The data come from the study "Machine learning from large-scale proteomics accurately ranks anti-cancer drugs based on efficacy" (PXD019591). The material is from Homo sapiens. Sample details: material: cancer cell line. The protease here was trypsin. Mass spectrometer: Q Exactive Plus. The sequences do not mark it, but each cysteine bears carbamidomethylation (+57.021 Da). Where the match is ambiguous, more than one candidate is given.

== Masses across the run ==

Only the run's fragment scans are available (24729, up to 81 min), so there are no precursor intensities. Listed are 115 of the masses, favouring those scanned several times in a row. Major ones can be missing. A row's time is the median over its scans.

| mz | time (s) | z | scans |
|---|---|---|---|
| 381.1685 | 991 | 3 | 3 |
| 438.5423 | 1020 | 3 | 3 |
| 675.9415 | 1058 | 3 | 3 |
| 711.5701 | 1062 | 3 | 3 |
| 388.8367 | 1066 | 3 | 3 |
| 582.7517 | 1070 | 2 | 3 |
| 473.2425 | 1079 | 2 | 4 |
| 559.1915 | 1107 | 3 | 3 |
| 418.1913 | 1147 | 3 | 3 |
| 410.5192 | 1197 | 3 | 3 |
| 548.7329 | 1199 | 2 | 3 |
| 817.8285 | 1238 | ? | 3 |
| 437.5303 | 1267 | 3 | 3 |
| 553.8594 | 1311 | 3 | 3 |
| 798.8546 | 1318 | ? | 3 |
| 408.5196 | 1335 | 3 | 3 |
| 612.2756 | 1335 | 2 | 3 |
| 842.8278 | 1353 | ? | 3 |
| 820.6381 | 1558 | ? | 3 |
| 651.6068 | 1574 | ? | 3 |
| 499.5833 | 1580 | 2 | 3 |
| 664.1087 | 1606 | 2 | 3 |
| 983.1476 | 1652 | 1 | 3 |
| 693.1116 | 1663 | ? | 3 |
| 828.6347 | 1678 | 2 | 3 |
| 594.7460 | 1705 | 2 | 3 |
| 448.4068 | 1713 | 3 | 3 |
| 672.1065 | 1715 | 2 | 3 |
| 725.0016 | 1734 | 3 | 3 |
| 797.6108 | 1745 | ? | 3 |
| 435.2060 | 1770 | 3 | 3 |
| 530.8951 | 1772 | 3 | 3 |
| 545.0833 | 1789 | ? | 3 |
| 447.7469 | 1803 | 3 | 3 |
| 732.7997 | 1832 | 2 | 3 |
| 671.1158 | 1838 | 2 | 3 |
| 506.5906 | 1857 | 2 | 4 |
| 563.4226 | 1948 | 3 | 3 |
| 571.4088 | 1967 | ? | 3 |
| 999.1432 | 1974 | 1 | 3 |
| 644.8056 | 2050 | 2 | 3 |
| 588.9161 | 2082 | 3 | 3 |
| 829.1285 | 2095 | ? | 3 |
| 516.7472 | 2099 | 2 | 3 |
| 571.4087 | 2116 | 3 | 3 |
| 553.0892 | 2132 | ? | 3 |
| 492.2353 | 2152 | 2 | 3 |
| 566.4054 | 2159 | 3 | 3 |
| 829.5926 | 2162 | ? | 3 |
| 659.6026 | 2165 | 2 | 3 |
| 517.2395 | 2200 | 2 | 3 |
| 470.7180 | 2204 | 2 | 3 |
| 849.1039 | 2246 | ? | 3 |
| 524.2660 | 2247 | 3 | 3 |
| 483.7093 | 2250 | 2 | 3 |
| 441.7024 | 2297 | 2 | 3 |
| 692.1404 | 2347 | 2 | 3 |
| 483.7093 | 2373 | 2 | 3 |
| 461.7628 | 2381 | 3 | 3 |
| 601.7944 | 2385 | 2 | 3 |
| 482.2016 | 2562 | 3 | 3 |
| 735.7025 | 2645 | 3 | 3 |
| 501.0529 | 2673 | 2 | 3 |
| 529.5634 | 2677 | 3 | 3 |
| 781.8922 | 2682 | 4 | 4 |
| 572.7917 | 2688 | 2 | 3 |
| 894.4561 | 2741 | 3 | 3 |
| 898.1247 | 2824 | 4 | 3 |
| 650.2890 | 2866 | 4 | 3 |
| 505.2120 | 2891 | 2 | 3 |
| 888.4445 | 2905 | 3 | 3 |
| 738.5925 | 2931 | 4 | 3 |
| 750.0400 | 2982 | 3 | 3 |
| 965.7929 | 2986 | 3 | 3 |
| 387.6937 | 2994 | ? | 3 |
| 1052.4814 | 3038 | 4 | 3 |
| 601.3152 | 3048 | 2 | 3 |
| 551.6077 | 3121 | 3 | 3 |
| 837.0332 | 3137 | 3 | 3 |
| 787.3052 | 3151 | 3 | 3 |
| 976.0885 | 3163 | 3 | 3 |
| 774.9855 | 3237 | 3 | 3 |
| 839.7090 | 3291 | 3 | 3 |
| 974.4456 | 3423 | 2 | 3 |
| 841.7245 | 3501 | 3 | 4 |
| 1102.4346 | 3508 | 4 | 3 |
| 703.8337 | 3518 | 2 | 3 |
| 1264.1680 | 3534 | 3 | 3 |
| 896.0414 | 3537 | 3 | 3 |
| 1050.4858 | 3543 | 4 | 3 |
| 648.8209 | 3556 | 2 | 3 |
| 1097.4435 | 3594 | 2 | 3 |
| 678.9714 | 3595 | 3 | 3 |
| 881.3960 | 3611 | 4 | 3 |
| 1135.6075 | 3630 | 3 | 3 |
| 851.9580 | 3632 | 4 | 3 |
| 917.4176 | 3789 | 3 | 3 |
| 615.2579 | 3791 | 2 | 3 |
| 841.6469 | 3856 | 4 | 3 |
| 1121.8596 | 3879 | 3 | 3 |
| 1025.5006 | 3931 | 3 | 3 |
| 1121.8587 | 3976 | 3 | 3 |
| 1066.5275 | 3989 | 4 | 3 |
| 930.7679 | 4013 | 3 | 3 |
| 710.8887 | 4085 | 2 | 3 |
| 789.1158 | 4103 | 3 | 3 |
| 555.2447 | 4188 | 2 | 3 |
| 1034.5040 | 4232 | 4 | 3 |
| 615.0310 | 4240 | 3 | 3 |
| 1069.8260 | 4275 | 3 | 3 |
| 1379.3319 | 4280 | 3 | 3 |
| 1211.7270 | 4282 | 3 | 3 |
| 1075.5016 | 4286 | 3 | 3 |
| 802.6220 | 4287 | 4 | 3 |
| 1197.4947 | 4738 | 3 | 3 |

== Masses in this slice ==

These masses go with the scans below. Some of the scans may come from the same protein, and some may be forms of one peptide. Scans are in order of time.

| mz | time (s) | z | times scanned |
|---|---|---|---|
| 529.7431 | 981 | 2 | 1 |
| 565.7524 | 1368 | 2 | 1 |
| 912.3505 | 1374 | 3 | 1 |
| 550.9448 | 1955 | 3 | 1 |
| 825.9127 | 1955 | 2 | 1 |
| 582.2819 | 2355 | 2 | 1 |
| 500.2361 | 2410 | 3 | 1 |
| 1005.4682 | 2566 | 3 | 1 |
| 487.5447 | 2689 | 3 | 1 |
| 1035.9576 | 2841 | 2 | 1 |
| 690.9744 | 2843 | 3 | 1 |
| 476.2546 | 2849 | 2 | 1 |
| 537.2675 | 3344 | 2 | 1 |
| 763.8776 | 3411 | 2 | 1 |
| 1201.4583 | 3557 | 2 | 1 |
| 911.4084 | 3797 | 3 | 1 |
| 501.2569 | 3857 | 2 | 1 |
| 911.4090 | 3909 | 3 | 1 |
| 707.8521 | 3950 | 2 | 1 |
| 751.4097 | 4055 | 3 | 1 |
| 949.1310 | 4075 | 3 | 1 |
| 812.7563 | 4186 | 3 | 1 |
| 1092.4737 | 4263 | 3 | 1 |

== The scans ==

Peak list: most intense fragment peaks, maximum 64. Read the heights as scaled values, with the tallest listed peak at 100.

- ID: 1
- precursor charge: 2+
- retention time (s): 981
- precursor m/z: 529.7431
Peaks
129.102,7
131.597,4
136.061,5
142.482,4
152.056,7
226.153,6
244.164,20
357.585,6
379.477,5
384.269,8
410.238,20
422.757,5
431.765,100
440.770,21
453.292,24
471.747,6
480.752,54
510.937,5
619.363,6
Peaks accounted for:
244.164 y2+ +PK
226.153 b2+ +KP
453.292 b4+ +RA
129.102 y1-H2O+
480.752 precursor-H3PO4++
Top candidate: KPRAT[Phospho]T[Phospho]PK, probability 0.90
Source protein: Histone H1t (H1-6, P22492)

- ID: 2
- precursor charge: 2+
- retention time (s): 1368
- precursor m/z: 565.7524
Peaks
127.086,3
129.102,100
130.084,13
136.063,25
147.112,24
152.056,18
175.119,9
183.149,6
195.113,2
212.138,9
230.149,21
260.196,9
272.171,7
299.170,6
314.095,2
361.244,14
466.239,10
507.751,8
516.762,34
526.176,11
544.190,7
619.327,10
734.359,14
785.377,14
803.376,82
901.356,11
Peaks accounted for:
147.112 y1+ +K
260.196 y2+ +L
361.244 y3+ +T
619.327 y5+ +EE
734.359 y6+ +D
901.356 y7+ +S[Phospho]
230.149 b2+ +TK
129.102 y1-H2O+
803.376 y7-H3PO4+
466.239 y8-H3PO4++
212.138 b2-H2O+
299.170 b3-H3PO4+
516.762 precursor-H3PO4++
Top candidate: TKS[Phospho]DEETLK, probability 0.99
Source protein: Replication factor C subunit 1 (RFC1, P35251)

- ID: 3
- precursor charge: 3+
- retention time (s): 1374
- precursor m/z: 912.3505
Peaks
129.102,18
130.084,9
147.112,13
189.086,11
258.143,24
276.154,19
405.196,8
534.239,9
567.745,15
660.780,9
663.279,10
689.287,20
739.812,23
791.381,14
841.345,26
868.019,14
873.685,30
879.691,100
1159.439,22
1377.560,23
Peaks accounted for:
147.112 y1+ +K
276.154 y2+ +E
405.196 y3+ +E
534.239 y4+ +E
663.279 y5+ +E
791.381 y6+ +K
567.745 y9++ +NND
660.780 y11++ +GE
1377.560 y12+ +G
689.287 y12++
739.812 y13++ +T
129.102 y1-H2O+
130.084 y1-NH3+
258.143 y2-H2O+
1159.439 b11-H3PO4+
189.086 a2+
879.691 precursor-H3PO4+++
Top candidate: DTDS[Phospho]DREAGTETGGENNDKEEEEK, probability 0.45; else DT[Phospho]DSDREAGTETGGENNDKEEEEK, probability 0.25; else DTDSDREAGT[Phospho]ETGGENNDKEEEEK, probability 0.15
Positional isomers that this scan does not fully resolve.
Source protein: Histone-lysine N-methyltransferase EZH2 (EZH2, Q15910)

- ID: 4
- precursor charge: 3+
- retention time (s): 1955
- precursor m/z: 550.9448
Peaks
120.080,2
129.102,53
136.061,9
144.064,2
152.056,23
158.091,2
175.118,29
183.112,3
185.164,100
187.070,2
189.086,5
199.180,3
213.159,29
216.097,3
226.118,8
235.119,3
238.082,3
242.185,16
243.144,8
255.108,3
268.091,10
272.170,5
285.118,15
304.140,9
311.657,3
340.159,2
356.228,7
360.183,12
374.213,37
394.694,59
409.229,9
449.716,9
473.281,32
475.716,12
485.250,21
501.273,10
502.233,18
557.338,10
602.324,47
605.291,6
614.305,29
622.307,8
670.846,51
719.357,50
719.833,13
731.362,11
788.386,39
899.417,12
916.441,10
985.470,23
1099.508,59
Peaks accounted for:
175.118 y1+ +R
374.213 y3+ +AQ
473.281 y4+ +V
602.324 y5+ +E
731.362 y6+ +E
788.386 y7+ +G
394.694 y7++
916.441 y8+ +Q
719.833 y12++
213.159 b2+ +VI
158.091 y1-NH3+
899.417 y8-NH3+
449.716 y8-H2O++
985.470 y9-H3PO4+
1099.508 y10-H3PO4+
614.305 y11-H3PO4++
670.846 y12-H3PO4++
185.164 a2+
187.070 GE internal
242.185 LK internal
243.144 KN internal
356.228 LKN internal
Top candidate: VILKNS[Phospho]QGEEVAQR, probability 0.99
Source protein: Lamin-B1 (LMNB1, P20700)

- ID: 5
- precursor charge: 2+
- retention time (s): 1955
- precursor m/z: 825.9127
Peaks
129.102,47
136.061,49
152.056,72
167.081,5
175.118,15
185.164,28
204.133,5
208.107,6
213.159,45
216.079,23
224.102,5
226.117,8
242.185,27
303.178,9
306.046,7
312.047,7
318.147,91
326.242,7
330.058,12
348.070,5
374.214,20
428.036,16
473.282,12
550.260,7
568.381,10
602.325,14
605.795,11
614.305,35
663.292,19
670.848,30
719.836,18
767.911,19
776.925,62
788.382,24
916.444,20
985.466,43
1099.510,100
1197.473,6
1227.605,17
The same neutral mass as scan 4, at another charge and at about the same time. The peaks in common include that scan's b2+, y1+, y3+, y4+, y5+, y7+, y8+ and y12++.
Peaks accounted for:
175.118 y1+ +R
303.178 y2+ +Q
374.214 y3+ +A
473.282 y4+ +V
602.325 y5+ +E
788.382 y7+ +GE
916.444 y8+ +Q
663.292 y11++ +KNS[Phospho]
719.836 y12++ +L
213.159 b2+ +VI
326.242 b3+ +L
568.381 b5+ +KN
985.466 y9-H3PO4+
1099.510 y10-H3PO4+
550.260 y10-H3PO4++
1227.605 y11-H3PO4+
614.305 y11-H3PO4++
670.848 y12-H3PO4++
185.164 a2+
776.925 precursor-H3PO4++
242.185 LK internal
Top candidate: VILKNS[Phospho]QGEEVAQR, probability 0.99
Source protein: Lamin-B1 (LMNB1, P20700)

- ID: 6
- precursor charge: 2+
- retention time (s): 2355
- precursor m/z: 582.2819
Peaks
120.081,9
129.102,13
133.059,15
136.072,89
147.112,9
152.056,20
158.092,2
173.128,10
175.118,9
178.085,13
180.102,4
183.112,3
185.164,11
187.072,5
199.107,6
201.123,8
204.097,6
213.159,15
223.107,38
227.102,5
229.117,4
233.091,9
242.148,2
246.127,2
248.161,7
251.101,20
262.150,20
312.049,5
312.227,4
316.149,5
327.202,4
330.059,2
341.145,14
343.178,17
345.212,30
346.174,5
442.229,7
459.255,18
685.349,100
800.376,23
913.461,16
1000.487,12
Peaks accounted for:
147.112 y1+ +K
248.161 y2+ +T
345.212 y3+ +P
459.255 y4+ +N
685.349 y6+ +PE
343.178 y6++
800.376 y7+ +D
913.461 y8+ +L
1000.487 y9+ +S
251.101 b2+ +YS
129.102 y1-H2O+
327.202 y3-H2O+
442.229 y4-NH3+
233.091 b2-H2O+
346.174 b3-H2O+
223.107 a2+
173.128 SL-CO internal
183.112 SL-H2O internal
199.107 PT internal
201.123 SL internal
227.102 PE internal
229.117 LD internal
316.149 SLD internal
341.145 PEN internal
Top candidate: YSLDPENPTK, probability 0.99
Source protein: Large ribosomal subunit protein uL22 (RPL17, P18621)

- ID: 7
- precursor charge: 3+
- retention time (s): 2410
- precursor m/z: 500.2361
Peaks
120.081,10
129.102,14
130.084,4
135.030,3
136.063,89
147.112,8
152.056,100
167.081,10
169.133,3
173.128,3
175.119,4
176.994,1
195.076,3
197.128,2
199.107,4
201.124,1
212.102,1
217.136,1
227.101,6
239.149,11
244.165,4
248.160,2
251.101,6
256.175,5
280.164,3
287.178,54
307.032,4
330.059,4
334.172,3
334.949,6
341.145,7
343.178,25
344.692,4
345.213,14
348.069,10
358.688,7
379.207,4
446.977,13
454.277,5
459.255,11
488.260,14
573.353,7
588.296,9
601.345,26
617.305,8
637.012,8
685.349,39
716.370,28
Compared with scan 6, the neutral mass is about 335.14 Da heavier. Shared peaks include scan 6's y1+, y2+, y3+, y4+, y6+ and y6++.
Peaks accounted for:
147.112 y1+ +K
248.160 y2+ +T
345.213 y3+ +P
459.255 y4+ +N
588.296 y5+ +E
685.349 y6+ +P
343.178 y6++
256.175 b2+ +VR
129.102 y1-H2O+
130.084 y1-NH3+
334.172 y6-H2O++
239.149 b2-NH3+
120.081 b2-NH3++
488.260 b4-H3PO4+
601.345 b5-H3PO4+
716.370 b6-H3PO4+
358.688 b6-H3PO4++
341.145 PEN internal
Top candidate: VRYS[Phospho]LDPENPTK, probability 0.99
Source protein: Large ribosomal subunit protein uL22 (RPL17, P18621)

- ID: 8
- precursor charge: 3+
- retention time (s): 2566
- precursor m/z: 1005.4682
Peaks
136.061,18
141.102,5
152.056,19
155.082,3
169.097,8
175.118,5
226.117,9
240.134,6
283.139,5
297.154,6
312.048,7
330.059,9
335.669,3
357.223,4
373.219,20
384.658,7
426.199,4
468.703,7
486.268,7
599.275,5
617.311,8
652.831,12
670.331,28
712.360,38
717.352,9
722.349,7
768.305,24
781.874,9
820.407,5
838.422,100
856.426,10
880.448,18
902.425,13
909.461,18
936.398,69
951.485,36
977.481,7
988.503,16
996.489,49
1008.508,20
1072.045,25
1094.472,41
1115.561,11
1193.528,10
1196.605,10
Peaks accounted for:
175.118 y1+ +R
373.219 y3+ +PT
768.305 y6+ +PMS[Phospho]
384.658 y6++
936.398 y8+ +PA
468.703 y8++
1094.472 y10+ +SA
1193.528 y11+ +V
357.223 b3+ +ISR
486.268 b4+ +E
712.360 b6+ +PE
880.448 b8+ +PA
951.485 b9+ +A
1008.508 b10+ +G
617.311 b12++ +PQ
652.831 b13++ +A
717.352 b14++ +E
781.874 b15++ +E
670.331 y6-H3PO4+
335.669 y6-H3PO4++
838.422 y8-H3PO4+
909.461 y9-H3PO4+
996.489 y10-H3PO4+
1196.605 y12-H3PO4+
902.425 b18-H2O++
141.102 PA-CO internal
155.082 GP internal
169.097 PA internal
226.117 PQ internal
240.134 PAA internal
283.139 GPQ internal
297.154 PQA internal
426.199 PQAE internal
Top candidate: ISREPEPAAGPQAEESATVSAPAPMS[Phospho]PTR, probability 0.99
Source protein: Sodium channel modifier 1 (SCNM1, Q9BWG6)

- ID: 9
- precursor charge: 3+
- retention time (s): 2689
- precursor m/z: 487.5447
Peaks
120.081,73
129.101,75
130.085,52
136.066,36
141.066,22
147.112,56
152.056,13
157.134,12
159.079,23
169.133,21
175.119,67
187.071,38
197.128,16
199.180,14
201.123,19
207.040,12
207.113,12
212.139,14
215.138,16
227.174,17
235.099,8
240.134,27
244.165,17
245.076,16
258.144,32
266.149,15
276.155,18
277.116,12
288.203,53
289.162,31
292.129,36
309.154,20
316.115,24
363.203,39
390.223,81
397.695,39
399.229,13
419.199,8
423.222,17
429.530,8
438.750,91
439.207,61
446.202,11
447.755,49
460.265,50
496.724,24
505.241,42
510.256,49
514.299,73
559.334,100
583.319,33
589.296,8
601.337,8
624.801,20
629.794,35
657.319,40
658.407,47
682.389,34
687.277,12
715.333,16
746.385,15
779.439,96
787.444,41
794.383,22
Peaks accounted for:
147.112 y1+ +K
276.155 y2+ +E
423.222 y3+ +F
510.256 y4+ +S
657.319 y5+ +F
794.383 y6+ +H
397.695 y6++
505.241 y8++ +TN
129.101 y1-H2O+
130.085 y1-NH3+
258.144 y2-H2O+
446.202 y7-NH3++
496.724 y8-NH3++
624.801 y11-H3PO4++
120.081 immonium F
Top candidate: NGS[Phospho]LTNHFSFEK, probability 0.98
Source protein: Trifunctional purine biosynthetic protein adenosine-3 (GART, P22102)

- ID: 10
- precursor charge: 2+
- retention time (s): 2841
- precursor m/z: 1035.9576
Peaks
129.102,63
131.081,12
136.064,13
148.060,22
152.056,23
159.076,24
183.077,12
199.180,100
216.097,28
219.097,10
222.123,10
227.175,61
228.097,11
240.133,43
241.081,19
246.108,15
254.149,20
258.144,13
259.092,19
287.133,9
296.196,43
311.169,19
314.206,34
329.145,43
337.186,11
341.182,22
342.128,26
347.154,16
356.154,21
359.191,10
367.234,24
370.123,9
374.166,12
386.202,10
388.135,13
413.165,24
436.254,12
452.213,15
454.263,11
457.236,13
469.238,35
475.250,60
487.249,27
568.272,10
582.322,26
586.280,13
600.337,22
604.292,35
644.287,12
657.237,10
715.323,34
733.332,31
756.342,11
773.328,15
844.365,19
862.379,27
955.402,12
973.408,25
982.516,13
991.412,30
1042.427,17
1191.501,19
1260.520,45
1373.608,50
Peaks accounted for:
148.060 y1+ +E
219.097 y2+ +A
347.154 y3+ +Q
475.250 y4+ +K
604.292 y5+ +E
733.332 y6+ +E
862.379 y7+ +E
991.412 y8+ +E
1191.501 y10+ +AE
227.175 b2+ +LL
314.206 b3+ +S
600.337 b6+ +ASQ
329.145 y3-H2O+
457.236 y4-H2O+
586.280 y5-H2O+
715.323 y6-H2O+
844.365 y7-H2O+
973.408 y8-H2O+
1260.520 y11-H3PO4+
1373.608 y12-H3PO4+
296.196 b3-H2O+
367.234 b4-H2O+
454.263 b5-H2O+
582.322 b6-H2O+
982.516 b10-H3PO4+
199.180 a2+
131.081 SA-CO internal
159.076 SA internal
216.097 SQ internal
228.097 SAS-H2O internal
240.133 EK-H2O internal
241.081 EE-H2O internal
246.108 SAS internal
258.144 EK internal
259.092 EE internal
287.133 ASQ internal
359.191 LSAS internal
370.123 EEE-H2O internal
374.166 SASQ internal
386.202 EKQ internal
388.135 EEE internal
Top candidate: LLSASQLS[Phospho]AEEEEEKQAE, probability 0.99
Source protein: Homeobox protein Hox-B6 (HOXB6, P17509)

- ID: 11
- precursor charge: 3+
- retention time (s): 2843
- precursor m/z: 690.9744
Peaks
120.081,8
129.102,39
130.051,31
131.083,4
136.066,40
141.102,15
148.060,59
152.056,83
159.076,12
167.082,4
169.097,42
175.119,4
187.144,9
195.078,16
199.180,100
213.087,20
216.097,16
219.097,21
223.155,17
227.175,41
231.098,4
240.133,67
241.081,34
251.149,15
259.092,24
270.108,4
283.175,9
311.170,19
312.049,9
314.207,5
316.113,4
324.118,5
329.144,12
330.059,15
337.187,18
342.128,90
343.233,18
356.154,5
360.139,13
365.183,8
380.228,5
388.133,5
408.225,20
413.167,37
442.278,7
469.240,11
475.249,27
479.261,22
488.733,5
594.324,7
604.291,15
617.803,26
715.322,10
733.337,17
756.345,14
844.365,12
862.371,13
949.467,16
The same neutral mass as scan 10, at another charge and at about the same time. Recurring here: that scan's b2+, b3+, y1+, y2+, y4+, y5+, y6+ and y7+.
Peaks accounted for:
148.060 y1+ +E
219.097 y2+ +A
475.249 y4+ +KQ
604.291 y5+ +E
733.337 y6+ +E
862.371 y7+ +E
227.175 b2+ +LL
314.207 b3+ +S
130.051 y1-H2O+
329.144 y3-H2O+
715.322 y6-H2O+
844.365 y7-H2O+
199.180 a2+
388.133 EEE internal
Top candidate: LLSASQLS[Phospho]AEEEEEKQAE, probability 0.60; else LLSAS[Phospho]QLSAEEEEEKQAE, probability 0.25
Positional isomers that this scan does not fully resolve.
Source protein: Homeobox protein Hox-B6 (HOXB6, P17509)

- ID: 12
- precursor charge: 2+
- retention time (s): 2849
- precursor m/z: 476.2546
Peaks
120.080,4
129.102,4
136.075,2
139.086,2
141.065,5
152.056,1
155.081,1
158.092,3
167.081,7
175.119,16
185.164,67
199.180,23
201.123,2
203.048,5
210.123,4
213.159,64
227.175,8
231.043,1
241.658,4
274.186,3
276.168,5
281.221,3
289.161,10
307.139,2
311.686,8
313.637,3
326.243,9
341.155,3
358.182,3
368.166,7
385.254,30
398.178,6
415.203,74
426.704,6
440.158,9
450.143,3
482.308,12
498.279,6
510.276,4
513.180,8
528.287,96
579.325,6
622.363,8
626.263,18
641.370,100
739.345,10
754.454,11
Peaks accounted for:
175.119 y1+ +R
289.161 y3+ +GG
513.180 y5+ +GS[Phospho]
626.263 y6+ +I
313.637 y6++
739.345 y7+ +I
213.159 b2+ +VL
326.243 b3+ +I
158.092 y1-NH3+
358.182 y4-H3PO4+
415.203 y5-H3PO4+
528.287 y6-H3PO4+
641.370 y7-H3PO4+
754.454 y8-H3PO4+
185.164 a2+
199.180 LI-CO internal
227.175 LI internal
Top candidate: VLIIGS[Phospho]GGR, probability 0.99
Source protein: Trifunctional purine biosynthetic protein adenosine-3 (GART, P22102)

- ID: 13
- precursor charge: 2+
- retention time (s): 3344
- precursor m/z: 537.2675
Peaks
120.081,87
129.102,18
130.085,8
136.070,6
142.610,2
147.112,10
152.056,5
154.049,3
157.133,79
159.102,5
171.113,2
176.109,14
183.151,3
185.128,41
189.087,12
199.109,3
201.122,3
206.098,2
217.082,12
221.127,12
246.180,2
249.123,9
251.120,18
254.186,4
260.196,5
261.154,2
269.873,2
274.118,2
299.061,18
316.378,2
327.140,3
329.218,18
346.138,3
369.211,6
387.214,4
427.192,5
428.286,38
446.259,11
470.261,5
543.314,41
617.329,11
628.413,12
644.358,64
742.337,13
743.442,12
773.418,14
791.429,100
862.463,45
Peaks accounted for:
147.112 y1+ +K
260.196 y2+ +I
427.192 y3+ +S[Phospho]
742.337 y6+ +TDV
185.128 b2+ +LA
129.102 y1-H2O+
130.085 y1-NH3+
329.218 y3-H3PO4+
428.286 y4-H3PO4+
543.314 y5-H3PO4+
644.358 y6-H3PO4+
791.429 y7-H3PO4+
862.463 y8-H3PO4+
157.133 a2+
189.087 TD-CO internal
217.082 TD internal
221.127 FT-CO internal
249.123 FT internal
120.081 immonium F
Top candidate: LAFTDVS[Phospho]IK, probability 0.99
Source protein: Interferon-induced GTP-binding protein Mx1 (MX1, P20591)

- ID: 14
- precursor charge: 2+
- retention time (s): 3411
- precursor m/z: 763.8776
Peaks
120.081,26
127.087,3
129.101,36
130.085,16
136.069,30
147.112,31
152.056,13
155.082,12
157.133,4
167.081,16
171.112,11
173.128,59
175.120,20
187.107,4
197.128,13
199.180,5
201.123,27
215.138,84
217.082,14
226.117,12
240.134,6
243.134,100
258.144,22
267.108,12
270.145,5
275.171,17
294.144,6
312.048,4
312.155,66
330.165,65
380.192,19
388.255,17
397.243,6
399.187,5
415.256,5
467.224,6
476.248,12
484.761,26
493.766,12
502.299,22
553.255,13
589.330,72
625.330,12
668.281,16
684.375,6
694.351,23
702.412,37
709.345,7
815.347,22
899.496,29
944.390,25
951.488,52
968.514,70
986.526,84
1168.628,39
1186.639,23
Peaks accounted for:
147.112 y1+ +K
275.171 y2+ +Q
388.255 y3+ +L
502.299 y4+ +N
589.330 y5+ +S
702.412 y6+ +L
243.134 b2+ +IE
330.165 b3+ +S
129.101 y1-H2O+
130.085 y1-NH3+
258.144 y2-NH3+
899.496 y8-H3PO4+
986.526 y9-H3PO4+
493.766 y9-H3PO4++
1186.639 y11-H3PO4+
312.155 b3-H2O+
215.138 a2+
173.128 SL-CO internal
201.123 SL internal
217.082 ES internal
Top candidate: IESLSS[Phospho]QLSNLQK, probability 0.90; else IESLS[Phospho]SQLSNLQK, probability 0.10
Positional isomers that this scan does not fully resolve.
Source protein: Lamin-B1 (LMNB1, P20700)

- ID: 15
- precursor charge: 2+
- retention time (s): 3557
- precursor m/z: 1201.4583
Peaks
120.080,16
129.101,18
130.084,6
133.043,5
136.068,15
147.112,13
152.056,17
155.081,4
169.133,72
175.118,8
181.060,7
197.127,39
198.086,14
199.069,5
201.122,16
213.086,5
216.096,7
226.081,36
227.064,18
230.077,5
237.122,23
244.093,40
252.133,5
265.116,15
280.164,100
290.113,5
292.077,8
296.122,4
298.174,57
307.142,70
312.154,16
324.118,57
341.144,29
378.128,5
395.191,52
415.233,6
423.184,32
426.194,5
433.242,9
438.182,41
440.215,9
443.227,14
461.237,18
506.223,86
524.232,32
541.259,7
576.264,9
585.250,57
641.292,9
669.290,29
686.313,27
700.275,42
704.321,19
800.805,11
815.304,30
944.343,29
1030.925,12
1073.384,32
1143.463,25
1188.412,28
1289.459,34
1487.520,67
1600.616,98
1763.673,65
Peaks accounted for:
147.112 y1+ +K
307.142 y2+ +C
438.182 y3+ +M
585.250 y4+ +F
700.275 y5+ +D
815.304 y6+ +D
944.343 y7+ +E
1073.384 y8+ +E
1188.412 y9+ +D
1289.459 y10+ +T
244.093 b2+ +QD
341.144 b3+ +P
440.215 b4+ +V
541.259 b5+ +T
704.321 b6+ +Y
129.101 y1-H2O+
130.084 y1-NH3+
290.113 y2-NH3+
1487.520 y12-H3PO4+
1600.616 y13-H3PO4+
800.805 y13-H3PO4++
1763.673 y14-H3PO4+
1030.925 y17-H3PO4++
226.081 b2-H2O+
227.064 b2-NH3+
324.118 b3-NH3+
423.184 b4-NH3+
524.232 b5-NH3+
686.313 b6-H2O+
216.096 a2+
169.133 PV-CO internal
197.127 PV internal
201.122 VT internal
213.086 DP internal
237.122 TY-CO internal
265.116 TY internal
280.164 PVT-H2O internal
292.077 MC internal
298.174 PVT internal
312.154 DPV internal
378.128 DDF internal
461.237 PVTY internal
120.080 immonium F
133.043 immonium C(cam)
Top candidate: QDPVTYIS[Phospho]ETDEEDDFMCK, probability 0.98
Source protein: Replication factor C subunit 1 (RFC1, P35251)

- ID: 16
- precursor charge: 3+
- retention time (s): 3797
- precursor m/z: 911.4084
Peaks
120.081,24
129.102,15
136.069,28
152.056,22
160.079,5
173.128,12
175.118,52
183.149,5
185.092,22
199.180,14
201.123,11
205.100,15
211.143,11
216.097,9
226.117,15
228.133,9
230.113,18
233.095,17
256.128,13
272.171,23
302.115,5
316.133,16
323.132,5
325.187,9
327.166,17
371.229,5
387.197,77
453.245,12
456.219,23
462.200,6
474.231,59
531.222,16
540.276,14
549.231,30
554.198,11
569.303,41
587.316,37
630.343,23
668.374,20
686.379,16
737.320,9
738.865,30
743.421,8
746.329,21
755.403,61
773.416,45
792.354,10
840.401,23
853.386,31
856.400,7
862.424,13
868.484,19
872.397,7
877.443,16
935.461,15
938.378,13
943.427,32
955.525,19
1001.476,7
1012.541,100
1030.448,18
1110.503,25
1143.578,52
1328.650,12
Peaks accounted for:
175.118 y1+ +R
387.197 y3+ +PD
554.198 y4+ +S[Phospho]
853.386 y7+ +SVL
233.095 b2+ +MT
462.200 b4+ +TQ
549.231 b5+ +S
1001.476 b9+
456.219 y4-H3PO4+
569.303 y5-H3PO4+
668.374 y6-H3PO4+
755.403 y7-H3PO4+
868.484 y8-H3PO4+
955.525 y9-H3PO4+
1012.541 y10-H3PO4+
1143.578 y11-H3PO4+
1328.650 y13-H3PO4+
316.133 b3-H2O+
531.222 b5-H2O+
205.100 a2+
173.128 SL-CO internal
183.149 PL-CO internal
185.092 SP internal
201.123 SL internal
211.143 PL internal
216.097 QS internal
228.133 LN internal
230.113 TQ internal
325.187 PLN internal
453.245 PLNQ internal
540.276 PLNQS internal
Top candidate: MTTQSPLNQSSMNAMGSLSVLS[Phospho]PDR, probability 0.70; else MTTQSPLNQSSMNAMGSLS[Phospho]VLSPDR, probability 0.30
Positional isomers that this scan does not fully resolve.
Source protein: Stalled ribosome sensor GCN1 (GCN1, Q92616)

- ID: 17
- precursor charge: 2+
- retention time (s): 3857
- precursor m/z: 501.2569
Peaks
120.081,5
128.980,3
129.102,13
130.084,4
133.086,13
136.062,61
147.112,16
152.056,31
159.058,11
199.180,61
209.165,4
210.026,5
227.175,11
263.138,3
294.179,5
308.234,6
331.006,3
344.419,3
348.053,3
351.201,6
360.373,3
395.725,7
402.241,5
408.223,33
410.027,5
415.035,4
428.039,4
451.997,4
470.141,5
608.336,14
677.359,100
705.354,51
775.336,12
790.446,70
Peaks accounted for:
147.112 y1+ +K
294.179 y2+ +F
351.201 y3+ +G
408.223 y4+ +G
608.336 y6+ +SL
775.336 y7+ +S[Phospho]
227.175 b2+ +LL
129.102 y1-H2O+
130.084 y1-NH3+
677.359 y7-H3PO4+
790.446 y8-H3PO4+
395.725 y8-H3PO4++
209.165 b2-H2O+
199.180 a2+
120.081 immonium F
Top candidate: LLS[Phospho]SLGGFK, probability 0.98
Source protein: Stalled ribosome sensor GCN1 (GCN1, Q92616)

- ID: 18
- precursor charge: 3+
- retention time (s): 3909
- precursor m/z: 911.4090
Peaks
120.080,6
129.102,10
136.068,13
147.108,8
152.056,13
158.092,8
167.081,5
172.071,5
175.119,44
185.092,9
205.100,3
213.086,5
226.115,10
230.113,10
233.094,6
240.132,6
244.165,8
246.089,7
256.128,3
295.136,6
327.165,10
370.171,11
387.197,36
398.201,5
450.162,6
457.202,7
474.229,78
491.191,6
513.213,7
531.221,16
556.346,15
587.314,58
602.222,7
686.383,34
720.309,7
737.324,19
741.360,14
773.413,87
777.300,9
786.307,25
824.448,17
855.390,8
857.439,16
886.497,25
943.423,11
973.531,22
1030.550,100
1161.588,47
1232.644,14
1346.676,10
Peaks accounted for:
175.119 y1+ +R
387.197 y3+ +PD
474.229 y4+ +S
587.314 y5+ +L
686.383 y6+ +V
773.413 y7+ +S
886.497 y8+ +L
973.531 y9+ +S
1030.550 y10+ +G
1161.588 y11+ +M
1346.676 y13+ +NA
233.094 b2+ +MT
158.092 y1-NH3+
370.171 y3-NH3+
457.202 y4-NH3+
531.221 b5-H3PO4+
741.360 b7-H3PO4+
855.390 b8-H3PO4+
205.100 a2+
167.081 SP-H2O internal
185.092 SP internal
213.086 PD internal
230.113 TQ internal
246.089 MN internal
Top candidate: MTTQS[Phospho]PLNQSSMNAMGSLSVLSPDR, probability 0.80; else MTT[Phospho]QSPLNQSSMNAMGSLSVLSPDR, probability 0.15
Positional isomers that this scan does not fully resolve.
Source protein: Stalled ribosome sensor GCN1 (GCN1, Q92616)

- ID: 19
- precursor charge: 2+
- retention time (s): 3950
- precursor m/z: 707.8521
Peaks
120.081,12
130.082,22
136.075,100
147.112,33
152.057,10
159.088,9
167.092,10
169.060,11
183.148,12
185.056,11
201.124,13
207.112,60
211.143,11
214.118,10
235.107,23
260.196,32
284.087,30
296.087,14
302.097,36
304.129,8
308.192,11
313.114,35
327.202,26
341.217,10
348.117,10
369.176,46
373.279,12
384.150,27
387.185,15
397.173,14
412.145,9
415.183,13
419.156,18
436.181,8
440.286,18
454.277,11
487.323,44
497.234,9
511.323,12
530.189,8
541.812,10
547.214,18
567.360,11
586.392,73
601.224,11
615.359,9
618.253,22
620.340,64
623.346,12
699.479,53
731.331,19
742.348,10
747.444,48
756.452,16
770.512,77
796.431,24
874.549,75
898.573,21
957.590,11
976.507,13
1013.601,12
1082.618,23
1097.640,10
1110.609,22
Peaks accounted for:
147.112 y1+ +K
260.196 y2+ +L
373.279 y3+ +L
487.323 y4+ +N
586.392 y5+ +V
699.479 y6+ +I
770.512 y7+ +A
898.573 y8+ +Q
1013.601 y9+ +D
235.107 b2+ +AY
1082.618 y10-H3PO4+
541.812 y10-H3PO4++
623.346 y11-H3PO4++
304.129 b3-H3PO4+
419.156 b4-H3PO4+
547.214 b5-H3PO4+
618.253 b6-H3PO4+
731.331 b7-H3PO4+
207.112 a2+
214.118 VN internal
327.202 IVN internal
341.217 NLL internal
440.286 IVNL internal
136.075 immonium Y
Top candidate: AYS[Phospho]DQAIVNLLK, probability 0.99
Source protein: Stalled ribosome sensor GCN1 (GCN1, Q92616)

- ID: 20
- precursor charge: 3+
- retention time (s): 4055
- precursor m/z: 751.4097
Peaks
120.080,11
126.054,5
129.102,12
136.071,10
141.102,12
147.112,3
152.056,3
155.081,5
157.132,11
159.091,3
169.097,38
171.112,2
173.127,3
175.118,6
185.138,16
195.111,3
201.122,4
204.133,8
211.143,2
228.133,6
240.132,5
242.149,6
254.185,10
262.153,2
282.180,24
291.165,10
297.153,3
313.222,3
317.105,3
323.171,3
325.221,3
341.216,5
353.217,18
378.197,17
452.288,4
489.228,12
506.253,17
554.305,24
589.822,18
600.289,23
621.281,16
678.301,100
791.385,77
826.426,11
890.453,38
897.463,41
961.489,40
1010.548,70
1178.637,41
Peaks accounted for:
147.112 y1+ +K
204.133 y2+ +G
291.165 y3+ +S
378.197 y4+ +S
506.253 y5+ +Q
621.281 y6+ +D
678.301 y7+ +G
791.385 y8+ +I
890.453 y9+ +V
961.489 y10+ +A
242.149 b3+ +ALG
341.216 b4+ +V
826.426 b8+
897.463 b9+ +A
1010.548 b10+ +L
1178.637 b12+ +PA
129.102 y1-H2O+
489.228 y5-NH3+
157.132 a2+
313.222 a4+
141.102 PA-CO internal
169.097 PA internal
171.112 LG internal
211.143 LP internal
282.180 ALP internal
353.217 ALPA internal
Top candidate: ALGVEQDLALPAIAVIGDQSSGK, probability 0.99
Source protein: Interferon-induced GTP-binding protein Mx1 (MX1, P20591) (or a close relative)

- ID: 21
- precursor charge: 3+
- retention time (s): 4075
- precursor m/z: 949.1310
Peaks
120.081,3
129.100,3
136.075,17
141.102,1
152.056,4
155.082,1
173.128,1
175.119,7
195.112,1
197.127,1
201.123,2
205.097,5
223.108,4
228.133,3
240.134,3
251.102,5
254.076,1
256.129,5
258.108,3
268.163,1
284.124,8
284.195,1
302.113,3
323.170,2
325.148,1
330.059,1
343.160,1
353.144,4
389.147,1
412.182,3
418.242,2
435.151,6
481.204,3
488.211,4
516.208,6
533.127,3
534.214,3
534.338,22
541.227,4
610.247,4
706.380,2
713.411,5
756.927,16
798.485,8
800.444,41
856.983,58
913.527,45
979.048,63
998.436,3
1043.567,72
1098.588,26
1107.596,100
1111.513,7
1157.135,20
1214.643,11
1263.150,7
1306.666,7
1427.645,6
Peaks accounted for:
175.119 y1+ +R
418.242 y4+ +SGV
798.485 y8+
534.338 y10++ +RI
713.411 y14++
756.927 y15++ +S
800.444 y16++ +S
856.983 y17++ +L
913.527 y18++ +I
979.048 y19++ +M
1043.567 y20++ +E
1107.596 y21++ +Q
1157.135 y22++ +V
1214.643 y23++ +D
251.102 b2+ +YS
533.127 b4+ +S[Phospho]D
1098.588 y21-H2O++
435.151 b4-H3PO4+
534.214 b5-H3PO4+
223.108 a2+
173.128 LS-CO internal
201.123 LS internal
228.133 VQ internal
258.108 QE internal
284.195 IAV internal
343.160 DVQ internal
389.147 QEM internal
136.075 immonium Y
Top candidate: YSS[Phospho]DVQEMILSSATADRIPIAVSGVR, probability 0.95; else YS[Phospho]SDVQEMILSSATADRIPIAVSGVR, probability 0.05
Positional isomers that this scan does not fully resolve.
Source protein: Stalled ribosome sensor GCN1 (GCN1, Q92616)

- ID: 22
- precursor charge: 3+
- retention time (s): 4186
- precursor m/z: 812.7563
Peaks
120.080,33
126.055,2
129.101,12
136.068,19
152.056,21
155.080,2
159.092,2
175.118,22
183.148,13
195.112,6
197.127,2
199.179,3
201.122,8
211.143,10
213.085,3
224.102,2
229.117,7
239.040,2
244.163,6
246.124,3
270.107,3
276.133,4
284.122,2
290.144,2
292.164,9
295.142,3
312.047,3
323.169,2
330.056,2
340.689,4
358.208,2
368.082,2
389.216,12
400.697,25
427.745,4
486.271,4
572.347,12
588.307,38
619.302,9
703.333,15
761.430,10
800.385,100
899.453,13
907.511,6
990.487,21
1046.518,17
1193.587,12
Peaks accounted for:
175.118 y1+ +R
290.144 y2+ +D
588.307 y5+ +ALN
703.333 y6+ +D
800.385 y7+ +P
400.697 y7++
899.453 y8+ +V
1046.518 y9+ +F
1193.587 y10+ +F
229.117 b2+ +LD
201.122 a2+
183.148 PL-CO internal
197.127 VP internal
211.143 PL internal
213.085 PD internal
276.133 FQ internal
284.122 PDA internal
295.142 FF internal
358.208 PLF internal
389.216 LFQ internal
486.271 PLFQ internal
120.080 immonium F
Top candidate: LDSSQVKPLFQFFVPDALNDR, probability 0.90
Source protein: Stalled ribosome sensor GCN1 (GCN1, Q92616)

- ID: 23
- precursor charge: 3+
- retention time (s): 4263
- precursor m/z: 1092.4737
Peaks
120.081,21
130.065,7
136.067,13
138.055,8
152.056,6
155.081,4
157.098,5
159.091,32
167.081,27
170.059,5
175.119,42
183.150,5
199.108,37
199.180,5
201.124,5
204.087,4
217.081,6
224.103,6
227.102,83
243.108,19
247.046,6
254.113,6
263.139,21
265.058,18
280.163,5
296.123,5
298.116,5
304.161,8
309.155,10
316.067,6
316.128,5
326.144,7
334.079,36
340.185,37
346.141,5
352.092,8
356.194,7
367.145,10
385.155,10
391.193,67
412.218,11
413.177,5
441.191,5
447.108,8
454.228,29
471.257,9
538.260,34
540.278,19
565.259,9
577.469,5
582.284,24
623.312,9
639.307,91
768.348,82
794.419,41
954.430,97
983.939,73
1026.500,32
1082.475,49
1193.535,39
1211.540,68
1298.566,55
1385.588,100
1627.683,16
Peaks accounted for:
175.119 y1+ +R
304.161 y2+ +E
391.193 y3+ +S
538.260 y4+ +F
639.307 y5+ +T
768.348 y6+ +E
954.430 y7+ +W
1082.475 y8+ +Q
1211.540 y9+ +E
1298.566 y10+ +S
1385.588 y11+ +S
1627.683 y13+ +NQ
983.939 y16++ +PEL
265.058 b2+ +S[Phospho]P
352.092 b3+ +S
1193.535 y9-H2O+
167.081 b2-H3PO4+
247.046 b2-H2O+
254.113 b3-H3PO4+
334.079 b3-H2O+
385.155 b4-H3PO4+
199.108 PE-CO internal
201.124 SL internal
217.081 SE internal
227.102 PE internal
243.108 NQ internal
298.116 WE-H2O internal
316.128 WE internal
340.185 PEL internal
356.194 LNQ internal
412.218 PSLN internal
454.228 PELN internal
540.278 PSLNQ internal
582.284 PELNQ internal
120.081 immonium F
159.091 immonium W
Top candidate: S[Phospho]PSMPSLNQTWPELNQSSEQWETFSER, probability 0.95
Source protein: RalBP1-associated Eps domain-containing protein 1 (REPS1, Q96D71)

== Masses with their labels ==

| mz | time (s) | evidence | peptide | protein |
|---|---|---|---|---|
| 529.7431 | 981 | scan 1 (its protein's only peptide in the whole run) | KPRAT[Phospho]T[Phospho]PK | H1-6 (rests on one peptide) |
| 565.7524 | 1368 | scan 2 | TKS[Phospho]DEETLK | RFC1 |
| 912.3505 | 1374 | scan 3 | DTDS[Phospho]DREAGTETGGENNDKEEEEK (site uncertain) | EZH2 |
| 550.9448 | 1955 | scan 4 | VILKNS[Phospho]QGEEVAQR | LMNB1 |
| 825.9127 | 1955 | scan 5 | VILKNS[Phospho]QGEEVAQR | LMNB1 |
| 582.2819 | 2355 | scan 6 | YSLDPENPTK | RPL17 |
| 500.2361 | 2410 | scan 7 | VRYS[Phospho]LDPENPTK | RPL17 |
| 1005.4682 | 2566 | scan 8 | ISREPEPAAGPQAEESATVSAPAPMS[Phospho]PTR | SCNM1 |
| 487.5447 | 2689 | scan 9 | NGS[Phospho]LTNHFSFEK | GART |
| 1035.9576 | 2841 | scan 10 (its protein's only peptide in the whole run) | LLSASQLS[Phospho]AEEEEEKQAE | HOXB6 (rests on one peptide) |
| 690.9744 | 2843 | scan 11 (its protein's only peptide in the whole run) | LLSASQLS[Phospho]AEEEEEKQAE (site uncertain) | HOXB6 (rests on one peptide) |
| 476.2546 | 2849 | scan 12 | VLIIGS[Phospho]GGR | GART |
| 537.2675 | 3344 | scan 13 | LAFTDVS[Phospho]IK | MX1 |
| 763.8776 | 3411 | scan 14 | IESLSS[Phospho]QLSNLQK (site uncertain) | LMNB1 |
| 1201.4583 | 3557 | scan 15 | QDPVTYIS[Phospho]ETDEEDDFMCK | RFC1 |
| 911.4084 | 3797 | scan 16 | MTTQSPLNQSSMNAMGSLSVLS[Phospho]PDR (site uncertain) | GCN1 |
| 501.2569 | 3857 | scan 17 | LLS[Phospho]SLGGFK | GCN1 |
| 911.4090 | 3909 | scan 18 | MTTQS[Phospho]PLNQSSMNAMGSLSVLSPDR (site uncertain) | GCN1 |
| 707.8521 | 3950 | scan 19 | AYS[Phospho]DQAIVNLLK | GCN1 |
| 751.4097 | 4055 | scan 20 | ALGVEQDLALPAIAVIGDQSSGK | MX1 (or a close relative) |
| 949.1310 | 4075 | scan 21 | YSS[Phospho]DVQEMILSSATADRIPIAVSGVR (site uncertain) | GCN1 |
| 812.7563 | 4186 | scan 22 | LDSSQVKPLFQFFVPDALNDR | GCN1 |
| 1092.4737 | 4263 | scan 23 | S[Phospho]PSMPSLNQTWPELNQSSEQWETFSER | REPS1 |

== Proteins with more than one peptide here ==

- Scans 2 and 15: 2 peptides of Replication factor C subunit 1 (RFC1, P35251). These scans cover residues 27-35 and 101-119 of its 1148 residues.
- Scans 4, 5 and 14: 2 peptides of Lamin-B1 (LMNB1, P20700). These scans cover residues 300-312 and 529-542 of its 586 residues.
- Scans 6 and 7: 2 peptides of Large ribosomal subunit protein uL22 (RPL17, P18621). These scans cover residues 2-13 of its 184 residues.
- Scans 9 and 12: 2 peptides of Trifunctional purine biosynthetic protein adenosine-3 (GART, P22102). These scans cover residues 5-13 and 794-805 of its 1010 residues.
- Scans 13 and 20: 2 peptides of Interferon-induced GTP-binding protein Mx1 (MX1, P20591). These scans cover residues 61-83 and 482-490 of its 662 residues. 1 of the peptides could also come from a close relative.
- Scans 16, 17, 18, 19, 21 and 22: 5 peptides of Stalled ribosome sensor GCN1 (GCN1, Q92616). These scans cover residues 591-599, 713-737, 1248-1268, 2505-2530 and 2610-2621 of its 2671 residues.